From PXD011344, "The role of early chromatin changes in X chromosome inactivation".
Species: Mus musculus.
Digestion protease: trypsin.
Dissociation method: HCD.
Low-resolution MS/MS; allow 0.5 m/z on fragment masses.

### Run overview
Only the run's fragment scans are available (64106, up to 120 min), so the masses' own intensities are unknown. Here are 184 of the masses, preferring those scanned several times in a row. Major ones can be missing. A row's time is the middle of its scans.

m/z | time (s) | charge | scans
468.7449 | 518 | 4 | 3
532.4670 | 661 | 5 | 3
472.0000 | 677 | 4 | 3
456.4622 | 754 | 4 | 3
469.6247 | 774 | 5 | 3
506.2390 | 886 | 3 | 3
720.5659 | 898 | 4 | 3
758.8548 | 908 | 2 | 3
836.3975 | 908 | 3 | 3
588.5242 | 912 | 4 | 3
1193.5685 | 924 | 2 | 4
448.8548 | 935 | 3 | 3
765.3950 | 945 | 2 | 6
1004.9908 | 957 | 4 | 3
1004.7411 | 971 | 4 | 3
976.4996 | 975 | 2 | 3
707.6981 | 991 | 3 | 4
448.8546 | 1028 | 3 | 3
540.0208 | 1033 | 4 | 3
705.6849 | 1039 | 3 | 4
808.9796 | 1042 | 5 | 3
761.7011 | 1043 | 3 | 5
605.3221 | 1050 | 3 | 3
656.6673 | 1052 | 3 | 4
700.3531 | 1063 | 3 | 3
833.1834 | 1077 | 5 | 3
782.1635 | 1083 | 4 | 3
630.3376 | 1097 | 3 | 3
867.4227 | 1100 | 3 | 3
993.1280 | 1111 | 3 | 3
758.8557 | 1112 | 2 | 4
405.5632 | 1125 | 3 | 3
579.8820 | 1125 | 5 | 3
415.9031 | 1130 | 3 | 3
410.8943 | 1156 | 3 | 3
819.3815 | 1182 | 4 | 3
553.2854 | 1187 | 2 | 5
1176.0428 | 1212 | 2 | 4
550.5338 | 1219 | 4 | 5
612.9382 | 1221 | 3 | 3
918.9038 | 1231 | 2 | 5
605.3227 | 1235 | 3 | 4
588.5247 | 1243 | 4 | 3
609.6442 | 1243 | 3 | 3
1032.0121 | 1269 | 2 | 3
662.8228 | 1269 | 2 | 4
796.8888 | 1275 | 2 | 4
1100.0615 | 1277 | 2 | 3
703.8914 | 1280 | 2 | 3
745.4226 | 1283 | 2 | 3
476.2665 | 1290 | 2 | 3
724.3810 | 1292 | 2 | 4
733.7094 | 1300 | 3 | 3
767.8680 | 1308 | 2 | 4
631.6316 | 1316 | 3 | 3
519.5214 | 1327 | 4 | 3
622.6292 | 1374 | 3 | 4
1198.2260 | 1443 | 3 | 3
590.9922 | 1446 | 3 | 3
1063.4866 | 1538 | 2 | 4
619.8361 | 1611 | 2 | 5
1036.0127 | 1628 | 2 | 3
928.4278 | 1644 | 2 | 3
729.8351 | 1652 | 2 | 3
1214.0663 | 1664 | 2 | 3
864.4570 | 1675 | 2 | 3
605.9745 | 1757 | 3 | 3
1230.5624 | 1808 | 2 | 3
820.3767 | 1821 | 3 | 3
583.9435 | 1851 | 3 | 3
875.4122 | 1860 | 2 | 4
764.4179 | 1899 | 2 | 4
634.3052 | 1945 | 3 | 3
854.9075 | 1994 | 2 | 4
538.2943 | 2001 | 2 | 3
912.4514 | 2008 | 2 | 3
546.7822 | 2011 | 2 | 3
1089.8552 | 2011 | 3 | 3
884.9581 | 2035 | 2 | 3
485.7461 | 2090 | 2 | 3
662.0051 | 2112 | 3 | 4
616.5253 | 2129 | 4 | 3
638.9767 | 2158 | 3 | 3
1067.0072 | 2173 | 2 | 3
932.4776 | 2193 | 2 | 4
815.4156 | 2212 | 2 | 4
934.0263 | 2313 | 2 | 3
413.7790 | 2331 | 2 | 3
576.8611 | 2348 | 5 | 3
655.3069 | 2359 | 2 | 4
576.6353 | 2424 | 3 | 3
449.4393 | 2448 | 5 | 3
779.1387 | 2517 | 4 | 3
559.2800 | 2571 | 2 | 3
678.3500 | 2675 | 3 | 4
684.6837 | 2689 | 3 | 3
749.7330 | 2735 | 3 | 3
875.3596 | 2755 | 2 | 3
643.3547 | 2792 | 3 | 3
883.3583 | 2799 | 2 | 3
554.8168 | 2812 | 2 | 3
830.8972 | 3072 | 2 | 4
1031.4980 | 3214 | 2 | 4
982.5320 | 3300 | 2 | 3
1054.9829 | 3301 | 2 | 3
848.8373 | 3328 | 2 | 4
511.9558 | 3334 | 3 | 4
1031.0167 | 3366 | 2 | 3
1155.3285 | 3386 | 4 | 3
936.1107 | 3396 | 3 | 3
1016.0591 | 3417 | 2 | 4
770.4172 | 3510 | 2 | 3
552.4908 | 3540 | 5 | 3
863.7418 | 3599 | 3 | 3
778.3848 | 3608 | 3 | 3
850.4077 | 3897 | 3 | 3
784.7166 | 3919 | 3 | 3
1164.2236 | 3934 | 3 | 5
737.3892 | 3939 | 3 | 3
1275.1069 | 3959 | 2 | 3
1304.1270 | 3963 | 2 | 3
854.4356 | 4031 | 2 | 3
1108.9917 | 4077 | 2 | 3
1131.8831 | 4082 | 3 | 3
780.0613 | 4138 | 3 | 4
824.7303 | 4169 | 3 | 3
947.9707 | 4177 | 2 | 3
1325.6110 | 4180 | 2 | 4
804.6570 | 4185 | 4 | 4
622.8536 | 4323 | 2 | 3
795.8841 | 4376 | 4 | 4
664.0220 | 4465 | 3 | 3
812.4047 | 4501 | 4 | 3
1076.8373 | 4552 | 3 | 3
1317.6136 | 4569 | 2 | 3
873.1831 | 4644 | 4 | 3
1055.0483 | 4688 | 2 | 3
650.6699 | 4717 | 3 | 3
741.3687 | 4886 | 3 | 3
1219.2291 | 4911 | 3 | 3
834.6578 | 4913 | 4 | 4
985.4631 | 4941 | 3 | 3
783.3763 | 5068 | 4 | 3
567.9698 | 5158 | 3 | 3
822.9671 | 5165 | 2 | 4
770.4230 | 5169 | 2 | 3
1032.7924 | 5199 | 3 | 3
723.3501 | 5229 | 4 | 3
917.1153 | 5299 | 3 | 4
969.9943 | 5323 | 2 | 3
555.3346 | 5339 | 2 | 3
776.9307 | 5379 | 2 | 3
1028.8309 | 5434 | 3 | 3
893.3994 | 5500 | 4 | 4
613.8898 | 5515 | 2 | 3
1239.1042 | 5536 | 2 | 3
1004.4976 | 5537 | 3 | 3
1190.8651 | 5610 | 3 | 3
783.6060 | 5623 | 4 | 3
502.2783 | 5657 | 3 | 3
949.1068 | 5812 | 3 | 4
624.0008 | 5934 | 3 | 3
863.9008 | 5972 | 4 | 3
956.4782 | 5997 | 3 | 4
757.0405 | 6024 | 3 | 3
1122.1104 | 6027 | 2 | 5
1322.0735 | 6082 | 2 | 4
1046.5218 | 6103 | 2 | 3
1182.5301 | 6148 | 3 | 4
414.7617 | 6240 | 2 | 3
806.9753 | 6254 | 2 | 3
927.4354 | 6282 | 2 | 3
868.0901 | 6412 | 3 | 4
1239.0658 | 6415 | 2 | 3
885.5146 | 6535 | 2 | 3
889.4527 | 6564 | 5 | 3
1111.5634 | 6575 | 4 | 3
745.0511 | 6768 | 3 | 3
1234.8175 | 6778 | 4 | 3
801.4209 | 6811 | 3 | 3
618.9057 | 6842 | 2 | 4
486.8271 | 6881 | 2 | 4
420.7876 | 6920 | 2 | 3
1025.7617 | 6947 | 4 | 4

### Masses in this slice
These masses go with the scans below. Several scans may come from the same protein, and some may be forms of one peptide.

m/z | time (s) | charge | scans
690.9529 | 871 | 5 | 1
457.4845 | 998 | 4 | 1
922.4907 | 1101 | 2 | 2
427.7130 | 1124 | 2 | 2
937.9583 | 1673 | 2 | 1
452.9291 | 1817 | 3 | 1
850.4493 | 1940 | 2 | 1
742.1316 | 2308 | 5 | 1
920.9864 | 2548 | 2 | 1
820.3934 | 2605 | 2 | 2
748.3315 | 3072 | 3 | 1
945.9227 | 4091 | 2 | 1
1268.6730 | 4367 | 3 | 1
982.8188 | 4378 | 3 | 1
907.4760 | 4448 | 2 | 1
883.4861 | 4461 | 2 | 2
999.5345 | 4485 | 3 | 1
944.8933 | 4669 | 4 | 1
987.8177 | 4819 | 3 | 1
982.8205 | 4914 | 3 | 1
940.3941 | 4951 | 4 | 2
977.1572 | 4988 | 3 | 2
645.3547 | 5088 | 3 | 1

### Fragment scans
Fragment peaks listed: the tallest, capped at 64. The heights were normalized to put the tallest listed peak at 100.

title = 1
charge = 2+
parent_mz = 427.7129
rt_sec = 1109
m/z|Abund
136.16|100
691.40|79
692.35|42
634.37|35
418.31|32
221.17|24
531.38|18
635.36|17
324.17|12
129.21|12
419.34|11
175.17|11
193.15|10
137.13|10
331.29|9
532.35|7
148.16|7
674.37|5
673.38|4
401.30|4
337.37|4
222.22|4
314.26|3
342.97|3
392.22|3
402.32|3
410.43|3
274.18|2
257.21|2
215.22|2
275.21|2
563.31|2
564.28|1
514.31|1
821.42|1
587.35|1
Identified fragments: 175.17 [y1 +R]; 274.18 [y2 +V]; 331.29 [y3 +G]; 418.31 [y4 +S]; 531.38 [y5 +L]; 634.37 [y6 +C]; 691.40 [y7 +G]; 221.17 [b2 +YG]; 324.17 [b3 +C]; 314.26 [y3-NH3]; 401.30 [y4-NH3]; 514.31 [y5-NH3]; 673.38 [y7-H2O]; 674.37 [y7-NH3]; 337.37 [y7-H2O^2]; 563.31 [b6-H2O]; 193.15 [a2]; 419.34 [y4 isotope]; 532.35 [y5 isotope]; 635.36 [y6 isotope]; 692.35 [y7 isotope]
Shortlist:
1. YGCLSGVR (confidence 99%)

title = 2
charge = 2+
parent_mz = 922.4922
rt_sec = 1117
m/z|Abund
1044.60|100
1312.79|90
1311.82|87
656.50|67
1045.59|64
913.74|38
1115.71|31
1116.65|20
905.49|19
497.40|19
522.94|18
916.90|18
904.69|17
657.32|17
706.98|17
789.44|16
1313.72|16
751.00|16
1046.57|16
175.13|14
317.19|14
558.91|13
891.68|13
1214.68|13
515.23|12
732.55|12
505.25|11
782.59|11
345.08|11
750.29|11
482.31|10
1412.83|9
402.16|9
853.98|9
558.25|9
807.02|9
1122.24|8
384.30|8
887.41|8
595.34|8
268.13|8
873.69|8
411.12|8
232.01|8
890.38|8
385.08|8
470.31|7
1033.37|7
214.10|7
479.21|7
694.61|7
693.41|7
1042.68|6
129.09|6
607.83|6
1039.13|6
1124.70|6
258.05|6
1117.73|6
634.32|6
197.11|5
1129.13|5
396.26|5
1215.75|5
Identified fragments: 411.12 [y3 +HVR]; 482.31 [y4 +A]; 595.34 [y5 +L]; 732.55 [y6 +H]; 789.44 [y7 +G]; 1044.60 [y10 +PSA]; 522.94 [y10^2]; 1115.71 [y11 +A]; 558.25 [y11^2]; 1214.68 [y12 +V]; 607.83 [y12^2]; 1311.82 [y13 +P]; 656.50 [y13^2]; 1412.83 [y14 +T]; 706.98 [y14^2]; 807.02 [y16^2 +LS]; 232.01 [b3 +SSG]; 345.08 [b4 +L]; 214.10 [b3-H2O]; 515.23 [b6-H2O]; 317.19 [a4]; 505.25 [a6]; 175.13 [b2 or y1]; 913.74 [p-H2O^2]; 1045.59 [y10 isotope]; 1116.65 [y11 isotope]; 1215.75 [y12 isotope]; 1312.79 [y13 isotope]
Shortlist:
1. SSGLSTPVAPSAGHLAHVR (confidence 99%)

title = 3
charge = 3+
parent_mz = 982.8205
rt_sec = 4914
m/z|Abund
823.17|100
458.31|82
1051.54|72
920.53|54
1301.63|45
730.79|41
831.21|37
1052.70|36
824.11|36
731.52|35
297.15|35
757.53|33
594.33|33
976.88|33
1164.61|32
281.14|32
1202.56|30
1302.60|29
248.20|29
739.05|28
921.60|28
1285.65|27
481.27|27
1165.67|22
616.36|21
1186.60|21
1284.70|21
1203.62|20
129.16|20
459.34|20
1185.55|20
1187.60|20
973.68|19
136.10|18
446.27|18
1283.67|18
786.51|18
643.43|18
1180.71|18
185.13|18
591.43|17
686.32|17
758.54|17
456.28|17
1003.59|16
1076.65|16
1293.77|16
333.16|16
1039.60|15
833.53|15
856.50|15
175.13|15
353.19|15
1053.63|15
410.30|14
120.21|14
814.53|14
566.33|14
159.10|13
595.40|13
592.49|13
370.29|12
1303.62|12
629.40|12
Identified fragments: 248.20 [y2 +TK]; 458.31 [y4 +PI]; 643.43 [y6 +GQ]; 757.53 [y7 +N]; 920.53 [y8 +Y]; 1051.54 [y9 +M]; 1164.61 [y10 +I]; 823.17 [y15^2]; 333.16 [b3 +M(ox)GQ]; 446.27 [b4 +L]; 616.36 [b6 +GL]; 1202.56 [b12]; 1301.63 [b13 +V]; 1180.71 [b23^2]; 129.16 [y1-H2O]; 1185.55 [b12-NH3]; 1283.67 [b13-H2O]; 976.88 [p-H2O^3]; 136.10 [Imm-Y]; 459.34 [y4 isotope]; 758.54 [y7 isotope]; 921.60 [y8 isotope]; 1052.70 [y9 isotope]; 1203.62 [b12 isotope]; 1302.60 [b13 isotope]
Shortlist:
1. M(ox)GQLGLGNQTDAVPSPAQIMYNGQPITK as its M+1 isotope (confidence 80%)

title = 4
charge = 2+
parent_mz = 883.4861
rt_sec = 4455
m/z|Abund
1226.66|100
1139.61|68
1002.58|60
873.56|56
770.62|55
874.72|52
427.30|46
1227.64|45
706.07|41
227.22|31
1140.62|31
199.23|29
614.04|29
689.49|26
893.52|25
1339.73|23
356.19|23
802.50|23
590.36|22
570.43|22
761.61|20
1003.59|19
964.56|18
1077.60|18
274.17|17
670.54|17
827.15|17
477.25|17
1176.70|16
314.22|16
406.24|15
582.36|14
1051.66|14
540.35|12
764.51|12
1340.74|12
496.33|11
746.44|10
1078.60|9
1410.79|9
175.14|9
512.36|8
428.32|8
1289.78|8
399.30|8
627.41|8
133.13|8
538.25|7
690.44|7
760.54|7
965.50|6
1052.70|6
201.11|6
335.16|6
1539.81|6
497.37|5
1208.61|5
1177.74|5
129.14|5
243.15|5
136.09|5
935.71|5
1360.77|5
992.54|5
Identified fragments: 175.14 [y1 +R]; 335.16 [y3 +CG]; 406.24 [y4 +A]; 477.25 [y5 +A]; 590.36 [y6 +L]; 689.49 [y7 +V]; 802.50 [y8 +I]; 873.56 [y9 +A]; 1002.58 [y10 +E]; 1139.61 [y11 +H]; 570.43 [y11^2]; 1226.66 [y12 +S]; 614.04 [y12^2]; 1339.73 [y13 +L]; 670.54 [y13^2]; 1410.79 [y14 +A]; 706.07 [y14^2]; 1539.81 [y15 +E]; 770.62 [y15^2]; 827.15 [y16^2 +I]; 227.22 [b2 +LI]; 356.19 [b3 +E]; 427.30 [b4 +A]; 540.35 [b5 +L]; 627.41 [b6 +S]; 764.51 [b7 +H]; 893.52 [b8 +E]; 964.56 [b9 +A]; 1077.60 [b10 +I]; 1176.70 [b11 +V]; 1289.78 [b12 +L]; 1360.77 [b13 +A]; 1208.61 [y12-H2O]; 761.61 [y15-H2O^2]; 746.44 [b7-H2O]; 199.23 [a2]; 399.30 [a4]; 512.36 [a5]; 428.32 [b4 isotope]; 690.44 [y7 isotope]; 965.50 [b9 isotope]; 1003.59 [y10 isotope]; 1078.60 [b10 isotope]; 1140.62 [y11 isotope]; 1177.74 [b11 isotope]; 1227.64 [y12 isotope]; 1340.74 [y13 isotope]
Shortlist:
1. LIEALSHEAIVLAACGR (confidence 99%)

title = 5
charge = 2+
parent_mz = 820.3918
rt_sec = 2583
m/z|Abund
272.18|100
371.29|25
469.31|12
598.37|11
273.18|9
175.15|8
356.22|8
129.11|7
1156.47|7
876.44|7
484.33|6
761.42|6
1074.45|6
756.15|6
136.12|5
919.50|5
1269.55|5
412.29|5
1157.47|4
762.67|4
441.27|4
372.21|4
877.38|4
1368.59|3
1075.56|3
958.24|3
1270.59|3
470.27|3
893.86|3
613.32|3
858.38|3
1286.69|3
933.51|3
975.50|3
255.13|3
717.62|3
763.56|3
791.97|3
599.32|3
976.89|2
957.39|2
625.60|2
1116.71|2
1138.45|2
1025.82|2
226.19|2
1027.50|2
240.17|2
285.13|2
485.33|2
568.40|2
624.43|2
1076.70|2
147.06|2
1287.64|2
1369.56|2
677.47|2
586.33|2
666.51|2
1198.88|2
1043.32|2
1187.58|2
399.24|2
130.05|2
Identified fragments: 175.15 [y1 +R]; 272.18 [y2 +P]; 371.29 [y3 +V]; 484.33 [y4 +L]; 613.32 [y5 +E]; 356.22 [b3 +AQR]; 469.31 [b4 +I]; 598.37 [b5 +E]; 761.42 [b6 +Y]; 876.44 [b7 +D]; 1027.50 [b8 +C(triox)]; 1156.47 [b9 +E]; 1269.55 [b10 +L]; 1368.59 [b11 +V]; 255.13 [y2-NH3]; 858.38 [b7-H2O]; 1138.45 [b9-H2O]; 441.27 [a4]; 136.12 [Imm-Y]; 372.21 [y3 isotope]; 470.27 [b4 isotope]; 485.33 [y4 isotope]; 599.32 [b5 isotope]; 877.38 [b7 isotope]; 1157.47 [b9 isotope]; 1270.59 [b10 isotope]; 1369.56 [b11 isotope]
Shortlist:
1. AQRIEYDC(triox)ELVPR (confidence 90%)

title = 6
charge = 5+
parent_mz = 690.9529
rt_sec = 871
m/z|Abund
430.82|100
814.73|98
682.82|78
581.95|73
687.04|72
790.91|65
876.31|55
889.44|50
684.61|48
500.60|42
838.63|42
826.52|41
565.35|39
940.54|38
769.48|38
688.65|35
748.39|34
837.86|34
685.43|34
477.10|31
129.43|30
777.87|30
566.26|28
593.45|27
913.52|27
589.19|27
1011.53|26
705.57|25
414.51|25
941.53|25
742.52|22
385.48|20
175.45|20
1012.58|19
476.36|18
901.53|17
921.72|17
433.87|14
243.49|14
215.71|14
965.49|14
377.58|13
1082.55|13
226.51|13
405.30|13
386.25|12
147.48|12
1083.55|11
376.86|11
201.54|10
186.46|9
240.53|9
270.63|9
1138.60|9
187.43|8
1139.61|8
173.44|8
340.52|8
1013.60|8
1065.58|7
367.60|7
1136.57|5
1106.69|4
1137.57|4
Identified fragments: none
Shortlist: no peptide assigned

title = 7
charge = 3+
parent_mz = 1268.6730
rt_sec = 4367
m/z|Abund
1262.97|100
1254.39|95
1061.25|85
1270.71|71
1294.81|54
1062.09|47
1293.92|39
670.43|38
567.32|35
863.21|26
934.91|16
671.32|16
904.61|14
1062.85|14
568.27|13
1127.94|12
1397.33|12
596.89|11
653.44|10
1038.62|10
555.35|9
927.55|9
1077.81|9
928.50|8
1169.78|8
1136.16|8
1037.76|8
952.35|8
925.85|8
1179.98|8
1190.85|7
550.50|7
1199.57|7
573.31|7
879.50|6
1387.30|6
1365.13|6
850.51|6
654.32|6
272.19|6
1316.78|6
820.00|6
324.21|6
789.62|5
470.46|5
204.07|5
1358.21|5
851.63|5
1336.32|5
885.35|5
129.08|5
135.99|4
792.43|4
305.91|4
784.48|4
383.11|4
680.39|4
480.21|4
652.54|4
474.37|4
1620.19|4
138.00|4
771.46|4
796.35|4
Identified fragments: 272.19 [y2 +PR]; 470.46 [y4 +PT]; 567.32 [y5 +P]; 680.39 [y6 +L]; 850.51 [y8 +GL]; 1077.81 [y11 +AGV]; 1190.85 [y12 +L]; 555.35 [b4]; 670.43 [b5 +D]; 934.91 [b19^2]; 1169.78 [b25^2]; 653.44 [b5-NH3]; 129.08 [a1]; 927.55 [b30-H2O^3 or b30-NH3^3]; 568.27 [y5 isotope]; 671.32 [b5 isotope]
Shortlist:
1. RRLEDQAAAPSSGGLGSLTPSAAGSTSSLAGVGLLPPTPR as its M+1 isotope (confidence 80%)
2. RRLEDQ(deam)AAAPSSGGLGSLTPSAAGSTSSLAGVGLLPPTPR (confidence 5%)

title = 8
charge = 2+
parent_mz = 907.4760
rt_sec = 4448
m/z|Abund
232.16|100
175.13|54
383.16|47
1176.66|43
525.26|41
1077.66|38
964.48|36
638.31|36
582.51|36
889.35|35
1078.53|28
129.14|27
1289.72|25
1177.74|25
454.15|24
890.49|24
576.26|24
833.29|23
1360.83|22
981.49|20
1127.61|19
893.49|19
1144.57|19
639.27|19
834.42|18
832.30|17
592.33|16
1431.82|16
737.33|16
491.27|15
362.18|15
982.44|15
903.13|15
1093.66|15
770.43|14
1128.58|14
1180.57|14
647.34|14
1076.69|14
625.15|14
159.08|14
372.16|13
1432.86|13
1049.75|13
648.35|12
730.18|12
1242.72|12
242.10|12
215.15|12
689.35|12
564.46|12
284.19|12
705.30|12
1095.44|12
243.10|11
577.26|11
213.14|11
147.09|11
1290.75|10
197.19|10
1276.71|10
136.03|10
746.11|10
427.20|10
Relative to scan 4, this peptide measures about 47.98 Da heavier. The peaks in common include scan 4's b4, b8, b9, b10, b11, b12, b13 and y1. Shifted by that mass: scan 4's y3 to 383.16, y4 to 454.15, y5 to 525.26, y6 to 638.31, y7 to 737.33.
Identified fragments: 175.13 [y1 +R]; 232.16 [y2 +G]; 383.16 [y3 +C(triox)]; 454.15 [y4 +A]; 525.26 [y5 +A]; 638.31 [y6 +L]; 737.33 [y7 +V]; 730.18 [y14^2]; 427.20 [b4]; 893.49 [b8]; 964.48 [b9 +A]; 1077.66 [b10 +I]; 1176.66 [b11 +V]; 1289.72 [b12 +L]; 1360.83 [b13 +A]; 1431.82 [b14 +A]; 215.15 [y2-NH3]; 639.27 [y6 isotope]; 1078.53 [b10 isotope]; 1177.74 [b11 isotope]; 1290.75 [b12 isotope]; 1432.86 [b14 isotope]
Shortlist:
1. LIEALSHEAIVLAAC(triox)GR (confidence 90%)

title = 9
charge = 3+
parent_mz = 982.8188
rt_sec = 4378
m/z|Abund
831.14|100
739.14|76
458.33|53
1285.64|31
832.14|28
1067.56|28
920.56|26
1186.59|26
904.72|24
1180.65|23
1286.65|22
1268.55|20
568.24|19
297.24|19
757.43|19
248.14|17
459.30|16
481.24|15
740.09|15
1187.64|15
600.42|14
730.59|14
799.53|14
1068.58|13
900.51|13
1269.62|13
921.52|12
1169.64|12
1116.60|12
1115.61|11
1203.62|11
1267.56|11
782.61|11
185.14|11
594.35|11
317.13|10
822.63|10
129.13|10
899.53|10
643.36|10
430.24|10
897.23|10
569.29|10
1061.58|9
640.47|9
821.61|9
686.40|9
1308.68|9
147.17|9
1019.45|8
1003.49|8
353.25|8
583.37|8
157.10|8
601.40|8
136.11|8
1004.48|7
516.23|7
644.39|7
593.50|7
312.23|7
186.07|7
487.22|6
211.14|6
Identified fragments: 147.17 [y1 +K]; 248.14 [y2 +T]; 458.33 [y4 +PI]; 643.36 [y6 +GQ]; 757.43 [y7 +N]; 920.56 [y8 +Y]; 1067.56 [y9 +M(ox)]; 1180.65 [y10 +I]; 1308.68 [y11 +Q]; 739.14 [y13^2 +PA]; 782.61 [y14^2 +S]; 831.14 [y15^2 +P]; 317.13 [b3 +MGQ]; 430.24 [b4 +L]; 487.22 [b5 +G]; 600.42 [b6 +L]; 900.51 [b9 +GNQ(deam)]; 1116.60 [b11 +TD]; 129.13 [y1-H2O]; 583.37 [b6-NH3]; 1169.64 [b12-H2O]; 1268.55 [b13-H2O]; 136.11 [Imm-Y]; 921.52 [y8 isotope]; 1068.58 [y9 isotope]
Shortlist:
1. MGQLGLGNQ(deam)TDAVPSPAQIM(ox)YNGQPITK (confidence 35%)
2. MGQLGLGN(deam)QTDAVPSPAQIM(ox)YNGQPITK (confidence 30%)
3. MGQLGLGNQTDAVPSPAQIM(ox)YNGQPITK as its M+1 isotope (confidence 20%)

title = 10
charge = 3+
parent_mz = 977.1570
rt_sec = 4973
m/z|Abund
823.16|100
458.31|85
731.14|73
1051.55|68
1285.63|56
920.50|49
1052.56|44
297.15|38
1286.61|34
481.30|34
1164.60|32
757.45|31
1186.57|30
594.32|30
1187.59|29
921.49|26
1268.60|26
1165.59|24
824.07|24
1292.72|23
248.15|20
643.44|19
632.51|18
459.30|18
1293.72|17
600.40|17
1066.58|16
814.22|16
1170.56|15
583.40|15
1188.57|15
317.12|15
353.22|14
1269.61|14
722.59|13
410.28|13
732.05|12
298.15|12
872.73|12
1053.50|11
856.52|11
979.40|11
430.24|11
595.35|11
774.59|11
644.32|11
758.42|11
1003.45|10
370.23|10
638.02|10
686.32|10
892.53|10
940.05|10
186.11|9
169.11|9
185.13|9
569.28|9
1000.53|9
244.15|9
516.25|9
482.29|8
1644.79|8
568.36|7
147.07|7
Identified fragments: 147.07 [y1 +K]; 248.15 [y2 +T]; 458.31 [y4 +PI]; 643.44 [y6 +GQ]; 757.45 [y7 +N]; 920.50 [y8 +Y]; 1051.55 [y9 +M]; 1164.60 [y10 +I]; 1292.72 [y11 +Q]; 731.14 [y13^2 +PA]; 774.59 [y14^2 +S]; 1644.79 [y15 +P]; 823.16 [y15^2]; 872.73 [y16^2 +V]; 317.12 [b3 +MGQ]; 430.24 [b4 +L]; 244.15 [b5^2 +G]; 600.40 [b6 +L]; 1000.53 [b10]; 1186.57 [b12 +DA]; 1285.63 [b13 +V]; 940.05 [b19^2]; 568.36 [y5-H2O]; 569.28 [y5-NH3]; 1268.60 [b13-NH3]; 644.32 [y6 isotope]; 758.42 [y7 isotope]; 921.49 [y8 isotope]; 1052.56 [y9 isotope]; 1187.59 [b12 isotope]; 1269.61 [b13-NH3 isotope]; 1286.61 [b13 isotope]; 1293.72 [y11 isotope]
Shortlist:
1. MGQLGLGNQTDAVPSPAQIMYNGQPITK (confidence 99%)

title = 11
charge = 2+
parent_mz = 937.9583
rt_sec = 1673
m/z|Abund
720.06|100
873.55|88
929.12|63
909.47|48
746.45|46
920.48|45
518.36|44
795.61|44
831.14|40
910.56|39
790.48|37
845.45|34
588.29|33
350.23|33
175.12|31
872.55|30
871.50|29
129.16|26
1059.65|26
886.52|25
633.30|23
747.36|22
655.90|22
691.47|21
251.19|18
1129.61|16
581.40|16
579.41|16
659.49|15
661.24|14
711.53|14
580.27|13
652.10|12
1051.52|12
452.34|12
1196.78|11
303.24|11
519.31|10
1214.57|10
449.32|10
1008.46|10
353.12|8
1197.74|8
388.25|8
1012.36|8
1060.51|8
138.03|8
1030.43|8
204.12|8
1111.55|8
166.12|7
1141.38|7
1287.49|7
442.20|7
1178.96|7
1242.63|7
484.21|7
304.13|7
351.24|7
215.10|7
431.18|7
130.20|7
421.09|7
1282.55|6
Identified fragments: 175.12 [y1 +R]; 303.24 [y2 +K]; 431.18 [y3 +Q]; 518.36 [y4 +S]; 633.30 [y5 +D]; 746.45 [y6 +L]; 845.45 [y7 +V]; 1059.65 [y9 +TL]; 1196.78 [y10 +H]; 655.90 [y11^2 +N]; 691.47 [y12^2 +A]; 720.06 [y13^2 +G]; 795.61 [y14^2 +C(triox)]; 831.14 [y15^2 +A]; 215.10 [b2 +DV]; 1030.43 [b10]; 1129.61 [b11 +V]; 1242.63 [b12 +L]; 871.50 [y16-H2O^2]; 661.24 [b7-H2O]; 1012.36 [b10-H2O]; 1111.55 [b11-H2O]; 1214.57 [a12]; 929.12 [p-H2O^2]; 519.31 [y4 isotope]; 747.36 [y6 isotope]; 1060.51 [y9 isotope]; 1197.74 [y10 isotope]
Shortlist:
1. DVAC(triox)GANHTLVLDSQKR (confidence 90%)

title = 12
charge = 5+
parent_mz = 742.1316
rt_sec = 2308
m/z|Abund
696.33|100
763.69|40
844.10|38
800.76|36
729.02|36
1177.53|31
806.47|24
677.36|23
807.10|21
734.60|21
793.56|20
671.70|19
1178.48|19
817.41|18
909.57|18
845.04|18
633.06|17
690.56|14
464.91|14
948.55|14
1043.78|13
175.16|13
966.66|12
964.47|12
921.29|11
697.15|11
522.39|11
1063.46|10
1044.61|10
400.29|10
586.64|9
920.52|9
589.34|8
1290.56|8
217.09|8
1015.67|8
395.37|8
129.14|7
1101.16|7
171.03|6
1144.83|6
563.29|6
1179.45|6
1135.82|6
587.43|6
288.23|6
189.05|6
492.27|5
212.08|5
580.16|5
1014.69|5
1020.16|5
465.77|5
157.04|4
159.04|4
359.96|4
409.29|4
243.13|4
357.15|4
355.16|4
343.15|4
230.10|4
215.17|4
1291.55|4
Identified fragments: 175.16 [y1 +R]; 230.10 [y3^2 +QR]; 464.91 [y7^2]; 522.39 [y8^2 +D]; 729.02 [y12^2]; 793.56 [y13^2 +E]; 909.57 [y15^2 +MT]; 966.66 [y16^2 +N]; 677.36 [y17^3 +P]; 1043.78 [y18^2 +G]; 696.33 [y18^3]; 1101.16 [y19^2 +D]; 734.60 [y19^3]; 1144.83 [y20^2 +S]; 763.69 [y20^3]; 806.47 [y21^3 +E]; 964.47 [y26^3]; 217.09 [b2 +TD]; 817.41 [b7]; 409.29 [b7^2]; 948.55 [b8 +M]; 1063.46 [b9 +D]; 1177.53 [b11 +GG]; 1290.56 [b12 +L]; 189.05 [a2]; 400.29 [y6^2 or b7-H2O^2]; 589.34 [b11^2 or a5]; 844.10 [y22^3 or y14^2]; 920.52 [y25^3 or a8]; 1178.48 [b11 isotope]; 1291.55 [b12 isotope]
Shortlist:
1. TDEDRTVMDGGLESDGPNMTENGLEDESRPQRR (confidence 99%)

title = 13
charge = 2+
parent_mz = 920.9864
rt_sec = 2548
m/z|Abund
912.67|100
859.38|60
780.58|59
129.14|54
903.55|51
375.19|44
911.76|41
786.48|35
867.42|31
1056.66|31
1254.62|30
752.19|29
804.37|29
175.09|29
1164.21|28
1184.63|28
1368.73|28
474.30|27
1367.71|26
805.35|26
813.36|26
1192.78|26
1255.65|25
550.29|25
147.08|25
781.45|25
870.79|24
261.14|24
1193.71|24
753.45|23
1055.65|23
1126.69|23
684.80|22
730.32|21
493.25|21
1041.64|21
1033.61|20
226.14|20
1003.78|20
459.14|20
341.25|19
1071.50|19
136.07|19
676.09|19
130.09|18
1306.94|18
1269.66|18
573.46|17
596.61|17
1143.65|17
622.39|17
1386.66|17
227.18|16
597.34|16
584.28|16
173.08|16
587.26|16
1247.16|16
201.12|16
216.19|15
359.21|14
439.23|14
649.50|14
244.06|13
Identified fragments: 147.08 [y1 +K]; 261.14 [y2 +N]; 375.19 [y3 +N]; 474.30 [y4 +V]; 587.26 [y5 +I]; 1055.65 [y10]; 1192.78 [y11 +H]; 752.19 [y15^2]; 780.58 [y16^2 +G]; 493.25 [b6]; 550.29 [b7 +G]; 649.50 [b8 +V]; 786.48 [b9 +H]; 1126.69 [b13]; 1254.62 [b14 +Q]; 1367.71 [b15 +I]; 129.14 [y1-H2O]; 911.76 [p-H2O^2]; 1193.71 [y11 isotope]; 1255.65 [b14 isotope]; 1368.73 [b15 isotope]
Shortlist:
1. (pyro)-QAVGPGGVHSGPVQIVNNK (confidence 99%)

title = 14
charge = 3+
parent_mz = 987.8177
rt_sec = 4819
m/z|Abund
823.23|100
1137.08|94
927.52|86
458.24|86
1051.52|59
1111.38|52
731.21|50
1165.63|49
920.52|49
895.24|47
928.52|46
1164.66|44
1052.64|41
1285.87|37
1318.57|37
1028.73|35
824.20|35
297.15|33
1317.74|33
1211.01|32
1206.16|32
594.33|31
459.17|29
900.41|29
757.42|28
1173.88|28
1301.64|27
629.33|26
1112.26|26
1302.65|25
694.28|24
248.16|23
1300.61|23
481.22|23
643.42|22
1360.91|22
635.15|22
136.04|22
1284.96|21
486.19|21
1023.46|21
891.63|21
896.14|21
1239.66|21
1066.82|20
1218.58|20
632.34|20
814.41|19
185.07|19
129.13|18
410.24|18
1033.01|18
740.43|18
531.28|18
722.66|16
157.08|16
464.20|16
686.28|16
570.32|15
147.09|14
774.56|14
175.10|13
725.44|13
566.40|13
Against scan 10, the neutral mass is about 31.98 Da heavier. Shared peaks include that scan's y4, y6, y7, y8, y9, y10, y14^2 and y15^2. Shifted by that mass: that scan's b6 to 632.34, b12 to 1218.58, b13 to 1317.74.
Identified fragments: 147.09 [y1 +K]; 248.16 [y2 +T]; 458.24 [y4 +PI]; 643.42 [y6 +GQ]; 757.42 [y7 +N]; 920.52 [y8 +Y]; 1051.52 [y9 +M]; 1164.66 [y10 +I]; 774.56 [y14^2]; 823.23 [y15^2 +P]; 1137.08 [y21^2]; 1165.63 [y22^2 +G]; 175.10 [b3^2 +M(diox)GQ]; 632.34 [b6 +LGL]; 1218.58 [b12]; 1317.74 [b13 +V]; 129.13 [y1-H2O]; 740.43 [y7-NH3]; 1300.61 [b13-NH3]; 459.17 [y4 isotope]; 1052.64 [y9 isotope]
Shortlist:
1. M(diox)GQLGLGNQTDAVPSPAQIMYNGQPITK (confidence 75%)

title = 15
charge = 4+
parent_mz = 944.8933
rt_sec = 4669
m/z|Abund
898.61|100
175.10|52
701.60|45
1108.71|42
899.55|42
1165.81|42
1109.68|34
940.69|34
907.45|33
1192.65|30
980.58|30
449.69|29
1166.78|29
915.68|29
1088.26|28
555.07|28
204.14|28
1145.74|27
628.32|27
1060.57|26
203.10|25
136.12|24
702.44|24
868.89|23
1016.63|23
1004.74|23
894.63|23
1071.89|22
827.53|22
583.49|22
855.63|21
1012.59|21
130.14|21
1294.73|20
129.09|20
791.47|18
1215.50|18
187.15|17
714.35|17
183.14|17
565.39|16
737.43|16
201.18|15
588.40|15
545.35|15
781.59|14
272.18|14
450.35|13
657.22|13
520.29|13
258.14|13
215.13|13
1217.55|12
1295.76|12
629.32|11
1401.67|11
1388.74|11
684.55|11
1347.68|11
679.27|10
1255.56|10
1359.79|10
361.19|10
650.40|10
Identified fragments: 204.14 [y2 +GK]; 520.29 [y5 +NSD]; 657.22 [y6 +H]; 714.35 [y7 +G]; 827.53 [y8 +L]; 1012.59 [y10 +GQ]; 588.40 [y11^2 +Y]; 1401.67 [y13 +PE]; 701.60 [y13^2]; 781.59 [y15^2 +GC]; 898.61 [y17^2 +SF]; 907.45 [y25^3]; 1192.65 [y33^3]; 203.10 [b2 +MA]; 1108.71 [b20^2]; 129.09 [y1-H2O]; 130.14 [y1-NH3]; 187.15 [y2-NH3]; 175.10 [a2]; 940.69 [p-H2O^4]; 136.12 [Imm-Y]
Shortlist:
1. MACGAEFSM(ox)LMDCKGNLYSFGCPEYGQLGHNSDGK (confidence 40%)
2. MACGAEFSMLM(ox)DCKGNLYSFGCPEYGQLGHNSDGK (confidence 40%)
3. M(ox)ACGAEFSMLMDCKGNLYSFGCPEYGQLGHNSDGK (confidence 5%)

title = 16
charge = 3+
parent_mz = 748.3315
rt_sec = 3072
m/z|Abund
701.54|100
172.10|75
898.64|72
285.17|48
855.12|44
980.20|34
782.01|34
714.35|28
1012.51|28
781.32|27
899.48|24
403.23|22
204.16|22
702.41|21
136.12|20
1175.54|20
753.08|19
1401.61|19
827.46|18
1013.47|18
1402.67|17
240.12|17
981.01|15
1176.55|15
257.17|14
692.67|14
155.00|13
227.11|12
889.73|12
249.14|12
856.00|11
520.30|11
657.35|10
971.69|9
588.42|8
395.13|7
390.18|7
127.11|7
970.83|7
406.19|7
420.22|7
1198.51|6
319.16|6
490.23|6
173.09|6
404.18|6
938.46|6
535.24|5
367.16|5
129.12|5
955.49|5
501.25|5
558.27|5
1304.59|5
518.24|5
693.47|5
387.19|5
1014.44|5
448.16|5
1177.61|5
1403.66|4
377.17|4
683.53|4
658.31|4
Identified fragments: 204.16 [y2 +GK]; 319.16 [y3 +D]; 406.19 [y4 +S]; 520.30 [y5 +N]; 657.35 [y6 +H]; 714.35 [y7 +G]; 827.46 [y8 +L]; 955.49 [y9 +Q]; 1012.51 [y10 +G]; 1175.54 [y11 +Y]; 588.42 [y11^2]; 1304.59 [y12 +E]; 1401.61 [y13 +P]; 701.54 [y13^2]; 753.08 [y14^2 +C]; 781.32 [y15^2 +G]; 855.12 [y16^2 +F]; 898.64 [y17^2 +S]; 980.20 [y18^2 +Y]; 172.10 [b2 +GN]; 285.17 [b3 +L]; 448.16 [b4 +Y]; 535.24 [b5 +S]; 129.12 [y1-H2O]; 938.46 [y9-NH3]; 155.00 [b2-NH3]; 518.24 [b5-NH3]; 257.17 [a3]; 420.22 [a4]; 136.12 [Imm-Y]; 658.31 [y6 isotope]; 1013.47 [y10 isotope]; 1176.55 [y11 isotope]; 1402.67 [y13 isotope]
Shortlist:
1. GNLYSFGCPEYGQLGHNSDGK (confidence 99%)

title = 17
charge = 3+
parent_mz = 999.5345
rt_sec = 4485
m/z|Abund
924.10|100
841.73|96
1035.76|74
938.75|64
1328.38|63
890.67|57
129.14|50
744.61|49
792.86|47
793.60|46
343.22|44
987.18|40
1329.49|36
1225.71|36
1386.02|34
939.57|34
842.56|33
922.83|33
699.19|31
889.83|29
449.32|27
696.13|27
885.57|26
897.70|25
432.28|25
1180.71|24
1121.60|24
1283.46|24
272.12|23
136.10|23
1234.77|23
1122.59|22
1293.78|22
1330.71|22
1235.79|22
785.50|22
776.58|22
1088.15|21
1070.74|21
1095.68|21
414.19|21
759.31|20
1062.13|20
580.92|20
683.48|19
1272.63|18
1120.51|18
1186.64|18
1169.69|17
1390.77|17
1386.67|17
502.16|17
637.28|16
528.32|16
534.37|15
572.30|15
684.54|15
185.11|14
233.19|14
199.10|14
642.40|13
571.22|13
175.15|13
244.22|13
Identified fragments: 244.22 [y2 +PK]; 897.70 [y9]; 449.32 [y9^2]; 1095.68 [y11 +PT]; 1293.78 [y13 +PT]; 1390.77 [y14 +P]; 696.13 [y14^2]; 744.61 [y15^2 +P]; 792.86 [y16^2 +P]; 841.73 [y17^2 +P]; 938.75 [y19^2 +PP]; 987.18 [y20^2 +P]; 1035.76 [y21^2 +P]; 1234.77 [y25^2]; 1283.46 [y26^2 +P]; 432.28 [b5]; 699.19 [b8 +PAV]; 1121.60 [b12]; 129.14 [y1-H2O]; 272.12 [b3-H2O]; 343.22 [b4-H2O]; 414.19 [b5-H2O]; 572.30 [a7]
Shortlist:
1. GTMAAPAVVEPPPPPPPPPTPTPPPPPPAPK (confidence 99%)

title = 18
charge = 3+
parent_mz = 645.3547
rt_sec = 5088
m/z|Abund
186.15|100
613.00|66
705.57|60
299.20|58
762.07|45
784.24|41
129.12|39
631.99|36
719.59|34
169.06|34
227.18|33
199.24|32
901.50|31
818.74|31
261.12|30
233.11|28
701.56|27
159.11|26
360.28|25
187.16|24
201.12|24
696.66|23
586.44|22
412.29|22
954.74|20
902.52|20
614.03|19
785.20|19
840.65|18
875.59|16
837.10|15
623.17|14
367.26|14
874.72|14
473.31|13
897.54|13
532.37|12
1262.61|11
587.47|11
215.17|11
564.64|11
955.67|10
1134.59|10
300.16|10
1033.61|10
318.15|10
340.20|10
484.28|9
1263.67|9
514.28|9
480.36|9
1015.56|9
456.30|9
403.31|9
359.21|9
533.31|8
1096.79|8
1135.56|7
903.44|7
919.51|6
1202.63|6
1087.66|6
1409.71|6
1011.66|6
Identified fragments: 360.28 [y3 +GRK]; 473.31 [y4 +I]; 586.44 [y5 +L]; 919.51 [y7 +W(diox)D]; 1033.61 [y8 +N]; 1134.59 [y9 +T]; 1262.61 [y11 +GA]; 631.99 [y11^2]; 1409.71 [y12 +F]; 705.57 [y12^2]; 762.07 [y13^2 +I]; 818.74 [y14^2 +L]; 186.15 [b2 +GQ]; 299.20 [b3 +L]; 412.29 [b4 +L]; 901.50 [b9]; 1015.56 [b10 +N]; 129.12 [y1-H2O]; 456.30 [y4-NH3]; 169.06 [b2-NH3]; 701.56 [y6 or a7]; 587.47 [y5 isotope]; 1135.56 [y9 isotope]; 1263.67 [y11 isotope]
Shortlist:
1. GQLLIFGATNW(diox)DLIGRK (confidence 90%)

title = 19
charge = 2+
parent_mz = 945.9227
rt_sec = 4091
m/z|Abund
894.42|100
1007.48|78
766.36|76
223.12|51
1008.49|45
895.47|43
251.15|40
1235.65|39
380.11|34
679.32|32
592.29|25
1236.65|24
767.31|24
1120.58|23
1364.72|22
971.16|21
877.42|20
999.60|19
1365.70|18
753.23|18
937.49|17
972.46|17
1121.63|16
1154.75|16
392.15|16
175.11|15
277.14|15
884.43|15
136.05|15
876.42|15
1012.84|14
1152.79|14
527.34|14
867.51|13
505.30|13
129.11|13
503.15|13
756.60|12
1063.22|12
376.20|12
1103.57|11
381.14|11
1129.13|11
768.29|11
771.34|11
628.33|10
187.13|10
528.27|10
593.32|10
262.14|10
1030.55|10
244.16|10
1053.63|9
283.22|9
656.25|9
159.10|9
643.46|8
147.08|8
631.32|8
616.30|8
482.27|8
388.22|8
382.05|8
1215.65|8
Identified fragments: 175.11 [y1 +R]; 262.14 [y2 +S]; 376.20 [y3 +N]; 505.30 [y4 +E]; 592.29 [y5 +S]; 679.32 [y6 +S]; 766.36 [y7 +S]; 894.42 [y8 +Q]; 1007.48 [y9 +L]; 1120.58 [y10 +L]; 1235.65 [y11 +D]; 1364.72 [y12 +E]; 756.60 [y13^2 +F]; 251.15 [b2 +SY]; 380.11 [b3 +E]; 527.34 [b4 +F]; 656.25 [b5 +E]; 771.34 [b6 +D]; 884.43 [b7 +L]; 244.16 [y2-H2O]; 876.42 [y8-H2O]; 877.42 [y8-NH3]; 1103.57 [y10-NH3]; 753.23 [b6-H2O]; 223.12 [a2]; 628.33 [a5]; 136.05 [Imm-Y]; 381.14 [b3 isotope]; 593.32 [y5 isotope]; 767.31 [y7 isotope]; 895.47 [y8 isotope]; 1008.49 [y9 isotope]; 1121.63 [y10 isotope]; 1236.65 [y11 isotope]; 1365.70 [y12 isotope]
Shortlist:
1. SYEFEDLLQSSSENSR (confidence 99%)

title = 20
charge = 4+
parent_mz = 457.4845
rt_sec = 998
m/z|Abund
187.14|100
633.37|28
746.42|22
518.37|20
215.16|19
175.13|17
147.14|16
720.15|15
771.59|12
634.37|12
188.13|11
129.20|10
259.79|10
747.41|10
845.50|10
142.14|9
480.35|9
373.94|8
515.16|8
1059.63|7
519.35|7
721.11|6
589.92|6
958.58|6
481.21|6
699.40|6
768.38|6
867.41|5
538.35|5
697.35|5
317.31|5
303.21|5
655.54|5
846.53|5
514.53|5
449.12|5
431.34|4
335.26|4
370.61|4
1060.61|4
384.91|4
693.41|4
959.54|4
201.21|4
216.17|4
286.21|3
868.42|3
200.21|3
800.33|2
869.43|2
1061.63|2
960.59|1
Relative to scan 11, the neutral mass is about 47.99 Da lighter. Shared peaks include scan 11's y2, y3, y4, y5, y6, y7, y9 and y13^2. Moved by the same mass, divided by the ion's charge: that scan's y14^2 to 771.59.
Identified fragments: 175.13 [y1 +R]; 303.21 [y2 +K]; 431.34 [y3 +Q]; 518.37 [y4 +S]; 259.79 [y4^2]; 633.37 [y5 +D]; 317.31 [y5^2]; 746.42 [y6 +L]; 373.94 [y6^2]; 845.50 [y7 +V]; 958.58 [y8 +L]; 1059.63 [y9 +T]; 720.15 [y13^2]; 771.59 [y14^2 +C]; 215.16 [b2 +DV]; 768.38 [b8]; 384.91 [b8^2]; 655.54 [b13^2]; 187.14 [a2]; 519.35 [y4 isotope]; 634.37 [y5 isotope]; 747.41 [y6 isotope]; 846.53 [y7 isotope]; 959.54 [y8 isotope]; 1060.61 [y9 isotope]
Shortlist:
1. DVACGANHTLVLDSQKR (confidence 99%)

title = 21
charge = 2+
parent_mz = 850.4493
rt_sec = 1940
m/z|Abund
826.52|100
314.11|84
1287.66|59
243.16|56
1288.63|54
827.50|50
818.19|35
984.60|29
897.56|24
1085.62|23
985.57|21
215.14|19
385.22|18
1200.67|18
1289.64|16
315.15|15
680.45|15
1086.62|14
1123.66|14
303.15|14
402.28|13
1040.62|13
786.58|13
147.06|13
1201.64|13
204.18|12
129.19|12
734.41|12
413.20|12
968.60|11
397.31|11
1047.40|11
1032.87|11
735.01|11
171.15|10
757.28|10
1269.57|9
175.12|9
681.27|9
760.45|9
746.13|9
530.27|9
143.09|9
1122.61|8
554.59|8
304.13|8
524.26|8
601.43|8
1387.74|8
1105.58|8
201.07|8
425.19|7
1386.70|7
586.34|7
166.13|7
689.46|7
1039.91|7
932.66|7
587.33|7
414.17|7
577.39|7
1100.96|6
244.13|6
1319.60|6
Identified fragments: 147.06 [y1 +K]; 303.15 [y3 +GV]; 402.28 [y4 +V]; 530.27 [y5 +Q]; 601.43 [y6 +A]; 826.52 [y8 +PQ]; 897.56 [y9 +A]; 984.60 [y10 +S]; 1085.62 [y11 +T]; 1200.67 [y12 +D]; 1287.66 [y13 +S]; 1386.70 [y14 +V]; 243.16 [b2 +IE]; 314.11 [b3 +A]; 413.20 [b4 +V]; 129.19 [y1-H2O]; 1269.57 [y13-H2O]; 215.14 [a2]; 385.22 [a4 or y4-NH3]; 827.50 [y8 isotope]; 985.57 [y10 isotope]; 1086.62 [y11 isotope]; 1201.64 [y12 isotope]; 1288.63 [y13 isotope]; 1387.74 [y14 isotope]
Shortlist:
1. IEAVSDTSAPQAQVGVK (confidence 99%)

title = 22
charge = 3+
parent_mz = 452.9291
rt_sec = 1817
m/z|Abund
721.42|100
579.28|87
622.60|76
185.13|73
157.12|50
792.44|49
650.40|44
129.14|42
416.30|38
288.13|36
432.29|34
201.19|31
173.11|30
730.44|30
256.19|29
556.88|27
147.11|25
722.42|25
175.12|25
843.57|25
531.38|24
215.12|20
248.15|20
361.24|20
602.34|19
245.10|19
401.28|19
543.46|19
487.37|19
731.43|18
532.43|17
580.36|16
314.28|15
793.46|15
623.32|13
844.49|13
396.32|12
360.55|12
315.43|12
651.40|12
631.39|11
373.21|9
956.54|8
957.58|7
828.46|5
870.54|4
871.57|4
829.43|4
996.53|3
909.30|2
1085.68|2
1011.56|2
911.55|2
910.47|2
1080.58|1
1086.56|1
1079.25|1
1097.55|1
Identified fragments: 147.11 [y1 +K]; 248.15 [y2 +T]; 416.30 [y4 +PA]; 487.37 [y5 +A]; 602.34 [y6 +D]; 730.44 [y7 +K]; 843.57 [y8 +L]; 956.54 [y9 +L]; 1085.68 [y10 +E]; 543.46 [y10^2]; 579.28 [y11^2 +A]; 622.60 [y12^2 +S]; 201.19 [b2 +LS]; 401.28 [b4 +AE]; 314.28 [b6^2 +LL]; 870.54 [b8 +KD]; 129.14 [y1-H2O]; 173.11 [a2]; 373.21 [a4]; 731.43 [y7 isotope]; 844.49 [y8 isotope]; 1086.56 [y10 isotope]
Shortlist:
1. LSAELLKDAPATK (confidence 99%)

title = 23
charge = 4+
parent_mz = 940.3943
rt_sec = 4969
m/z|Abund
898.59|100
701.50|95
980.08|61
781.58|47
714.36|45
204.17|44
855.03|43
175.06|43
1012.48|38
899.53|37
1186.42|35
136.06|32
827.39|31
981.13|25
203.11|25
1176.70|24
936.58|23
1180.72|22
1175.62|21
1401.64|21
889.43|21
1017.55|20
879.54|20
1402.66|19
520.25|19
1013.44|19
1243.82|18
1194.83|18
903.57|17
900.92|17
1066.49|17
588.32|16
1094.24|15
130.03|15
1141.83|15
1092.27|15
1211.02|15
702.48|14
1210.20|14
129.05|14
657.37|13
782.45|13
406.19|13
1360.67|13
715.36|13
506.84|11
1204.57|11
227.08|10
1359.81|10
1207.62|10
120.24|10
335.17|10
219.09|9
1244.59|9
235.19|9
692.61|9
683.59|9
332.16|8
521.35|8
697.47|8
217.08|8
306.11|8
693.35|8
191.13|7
Relative to scan 16, the neutral mass is about 1515.58 Da heavier. Recurring here: that scan's y11, y11^2, y13, y13^2, y15^2, y16^2, y17^2 and y18^2.
Identified fragments: 204.17 [y2 +GK]; 406.19 [y4 +SD]; 520.25 [y5 +N]; 657.37 [y6 +H]; 714.36 [y7 +G]; 827.39 [y8 +L]; 1012.48 [y10 +GQ]; 506.84 [y10^2]; 1175.62 [y11 +Y]; 588.32 [y11^2]; 1401.64 [y13 +PE]; 701.50 [y13^2]; 781.58 [y15^2 +GC]; 855.03 [y16^2 +F]; 898.59 [y17^2 +S]; 980.08 [y18^2 +Y]; 1360.67 [y25^2]; 1210.20 [y34^3]; 203.11 [b2 +MA]; 306.11 [b3 +C]; 900.92 [b17^2]; 129.05 [y1-H2O]; 697.47 [y7-NH3]; 889.43 [y17-H2O^2]; 175.06 [a2]; 335.17 [a4]; 1186.42 [y22^2 or y33^3]; 120.24 [Imm-F]; 136.06 [Imm-Y]; 521.35 [y5 isotope]; 715.36 [y7 isotope]; 1013.44 [y10 isotope]
Shortlist:
1. MACGAE(-h2o)FSM(ox)LMDCKGNLYSFGCPEYGQLGHNSDGK (confidence 60%)
2. MACGAE(-h2o)FSMLM(ox)DCKGNLYSFGCPEYGQLGHNSDGK (confidence 25%)

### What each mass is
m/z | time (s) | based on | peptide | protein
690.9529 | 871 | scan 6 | unlabelled | -
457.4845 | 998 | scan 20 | DVACGANHTLVLDSQKR | Rcc2
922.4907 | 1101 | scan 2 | SSGLSTPVAPSAGHLAHVR | Kank2
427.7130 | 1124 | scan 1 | YGCLSGVR | Rcc2
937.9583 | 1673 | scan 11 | DVAC(triox)GANHTLVLDSQKR | Rcc2
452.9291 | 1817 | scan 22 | LSAELLKDAPATK | Coil
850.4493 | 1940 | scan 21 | IEAVSDTSAPQAQVGVK | Rpap3
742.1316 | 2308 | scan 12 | TDEDRTVMDGGLESDGPNMTENGLEDESRPQRR | Fxr2
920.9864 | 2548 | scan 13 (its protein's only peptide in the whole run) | (pyro)-QAVGPGGVHSGPVQIVNNK | Ptov1 (rests on one peptide)
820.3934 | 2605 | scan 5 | AQRIEYDC(triox)ELVPR | Rcc2
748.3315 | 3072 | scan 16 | GNLYSFGCPEYGQLGHNSDGK | Rcc2
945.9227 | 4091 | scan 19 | SYEFEDLLQSSSENSR | Dennd2a
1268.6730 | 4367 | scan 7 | RRLEDQAAAPSSGGLGSLTPSAAGSTSSLAGVGLLPPTPR as its M+1 isotope (uncertain) | Kank2
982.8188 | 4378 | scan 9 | MGQLGLGNQ(deam)TDAVPSPAQIM(ox)YNGQPITK (modification uncertain) | Rcc2
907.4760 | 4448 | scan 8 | LIEALSHEAIVLAAC(triox)GR | Rcc2
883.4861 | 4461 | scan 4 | LIEALSHEAIVLAACGR | Rcc2
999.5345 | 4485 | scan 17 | GTMAAPAVVEPPPPPPPPPTPTPPPPPPAPK | Fnbp4
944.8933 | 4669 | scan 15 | MACGAEFSM(ox)LMDCKGNLYSFGCPEYGQLGHNSDGK (site uncertain) | Rcc2
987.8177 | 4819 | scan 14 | M(diox)GQLGLGNQTDAVPSPAQIMYNGQPITK (uncertain) | Rcc2, if the peptide is right
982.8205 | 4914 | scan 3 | M(ox)GQLGLGNQTDAVPSPAQIMYNGQPITK as its M+1 isotope (uncertain) | Rcc2, if the peptide is right
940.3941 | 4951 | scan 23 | MACGAE(-h2o)FSM(ox)LMDCKGNLYSFGCPEYGQLGHNSDGK (site uncertain) | Rcc2
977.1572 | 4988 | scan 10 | MGQLGLGNQTDAVPSPAQIMYNGQPITK | Rcc2
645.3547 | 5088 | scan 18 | GQLLIFGATNW(diox)DLIGRK | Rcc2

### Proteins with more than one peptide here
- Scans 1, 4, 5, 8, 9, 10, 11, 15, 16, 18, 20 and 23: 8 peptides of Protein RCC2 (Rcc2, Q8BK67). These scans cover residues 102-118, 140-147, 193-209, 229-291, 296-308 and 332-348 of its 520 residues. Scans 3 and 14 may belong here too.
- Scans 2 and 7: 2 peptides of KN motif and ankyrin repeat domain-containing protein 2 (Kank2, Q8BX02). These scans cover residues 133-191 of its 843 residues.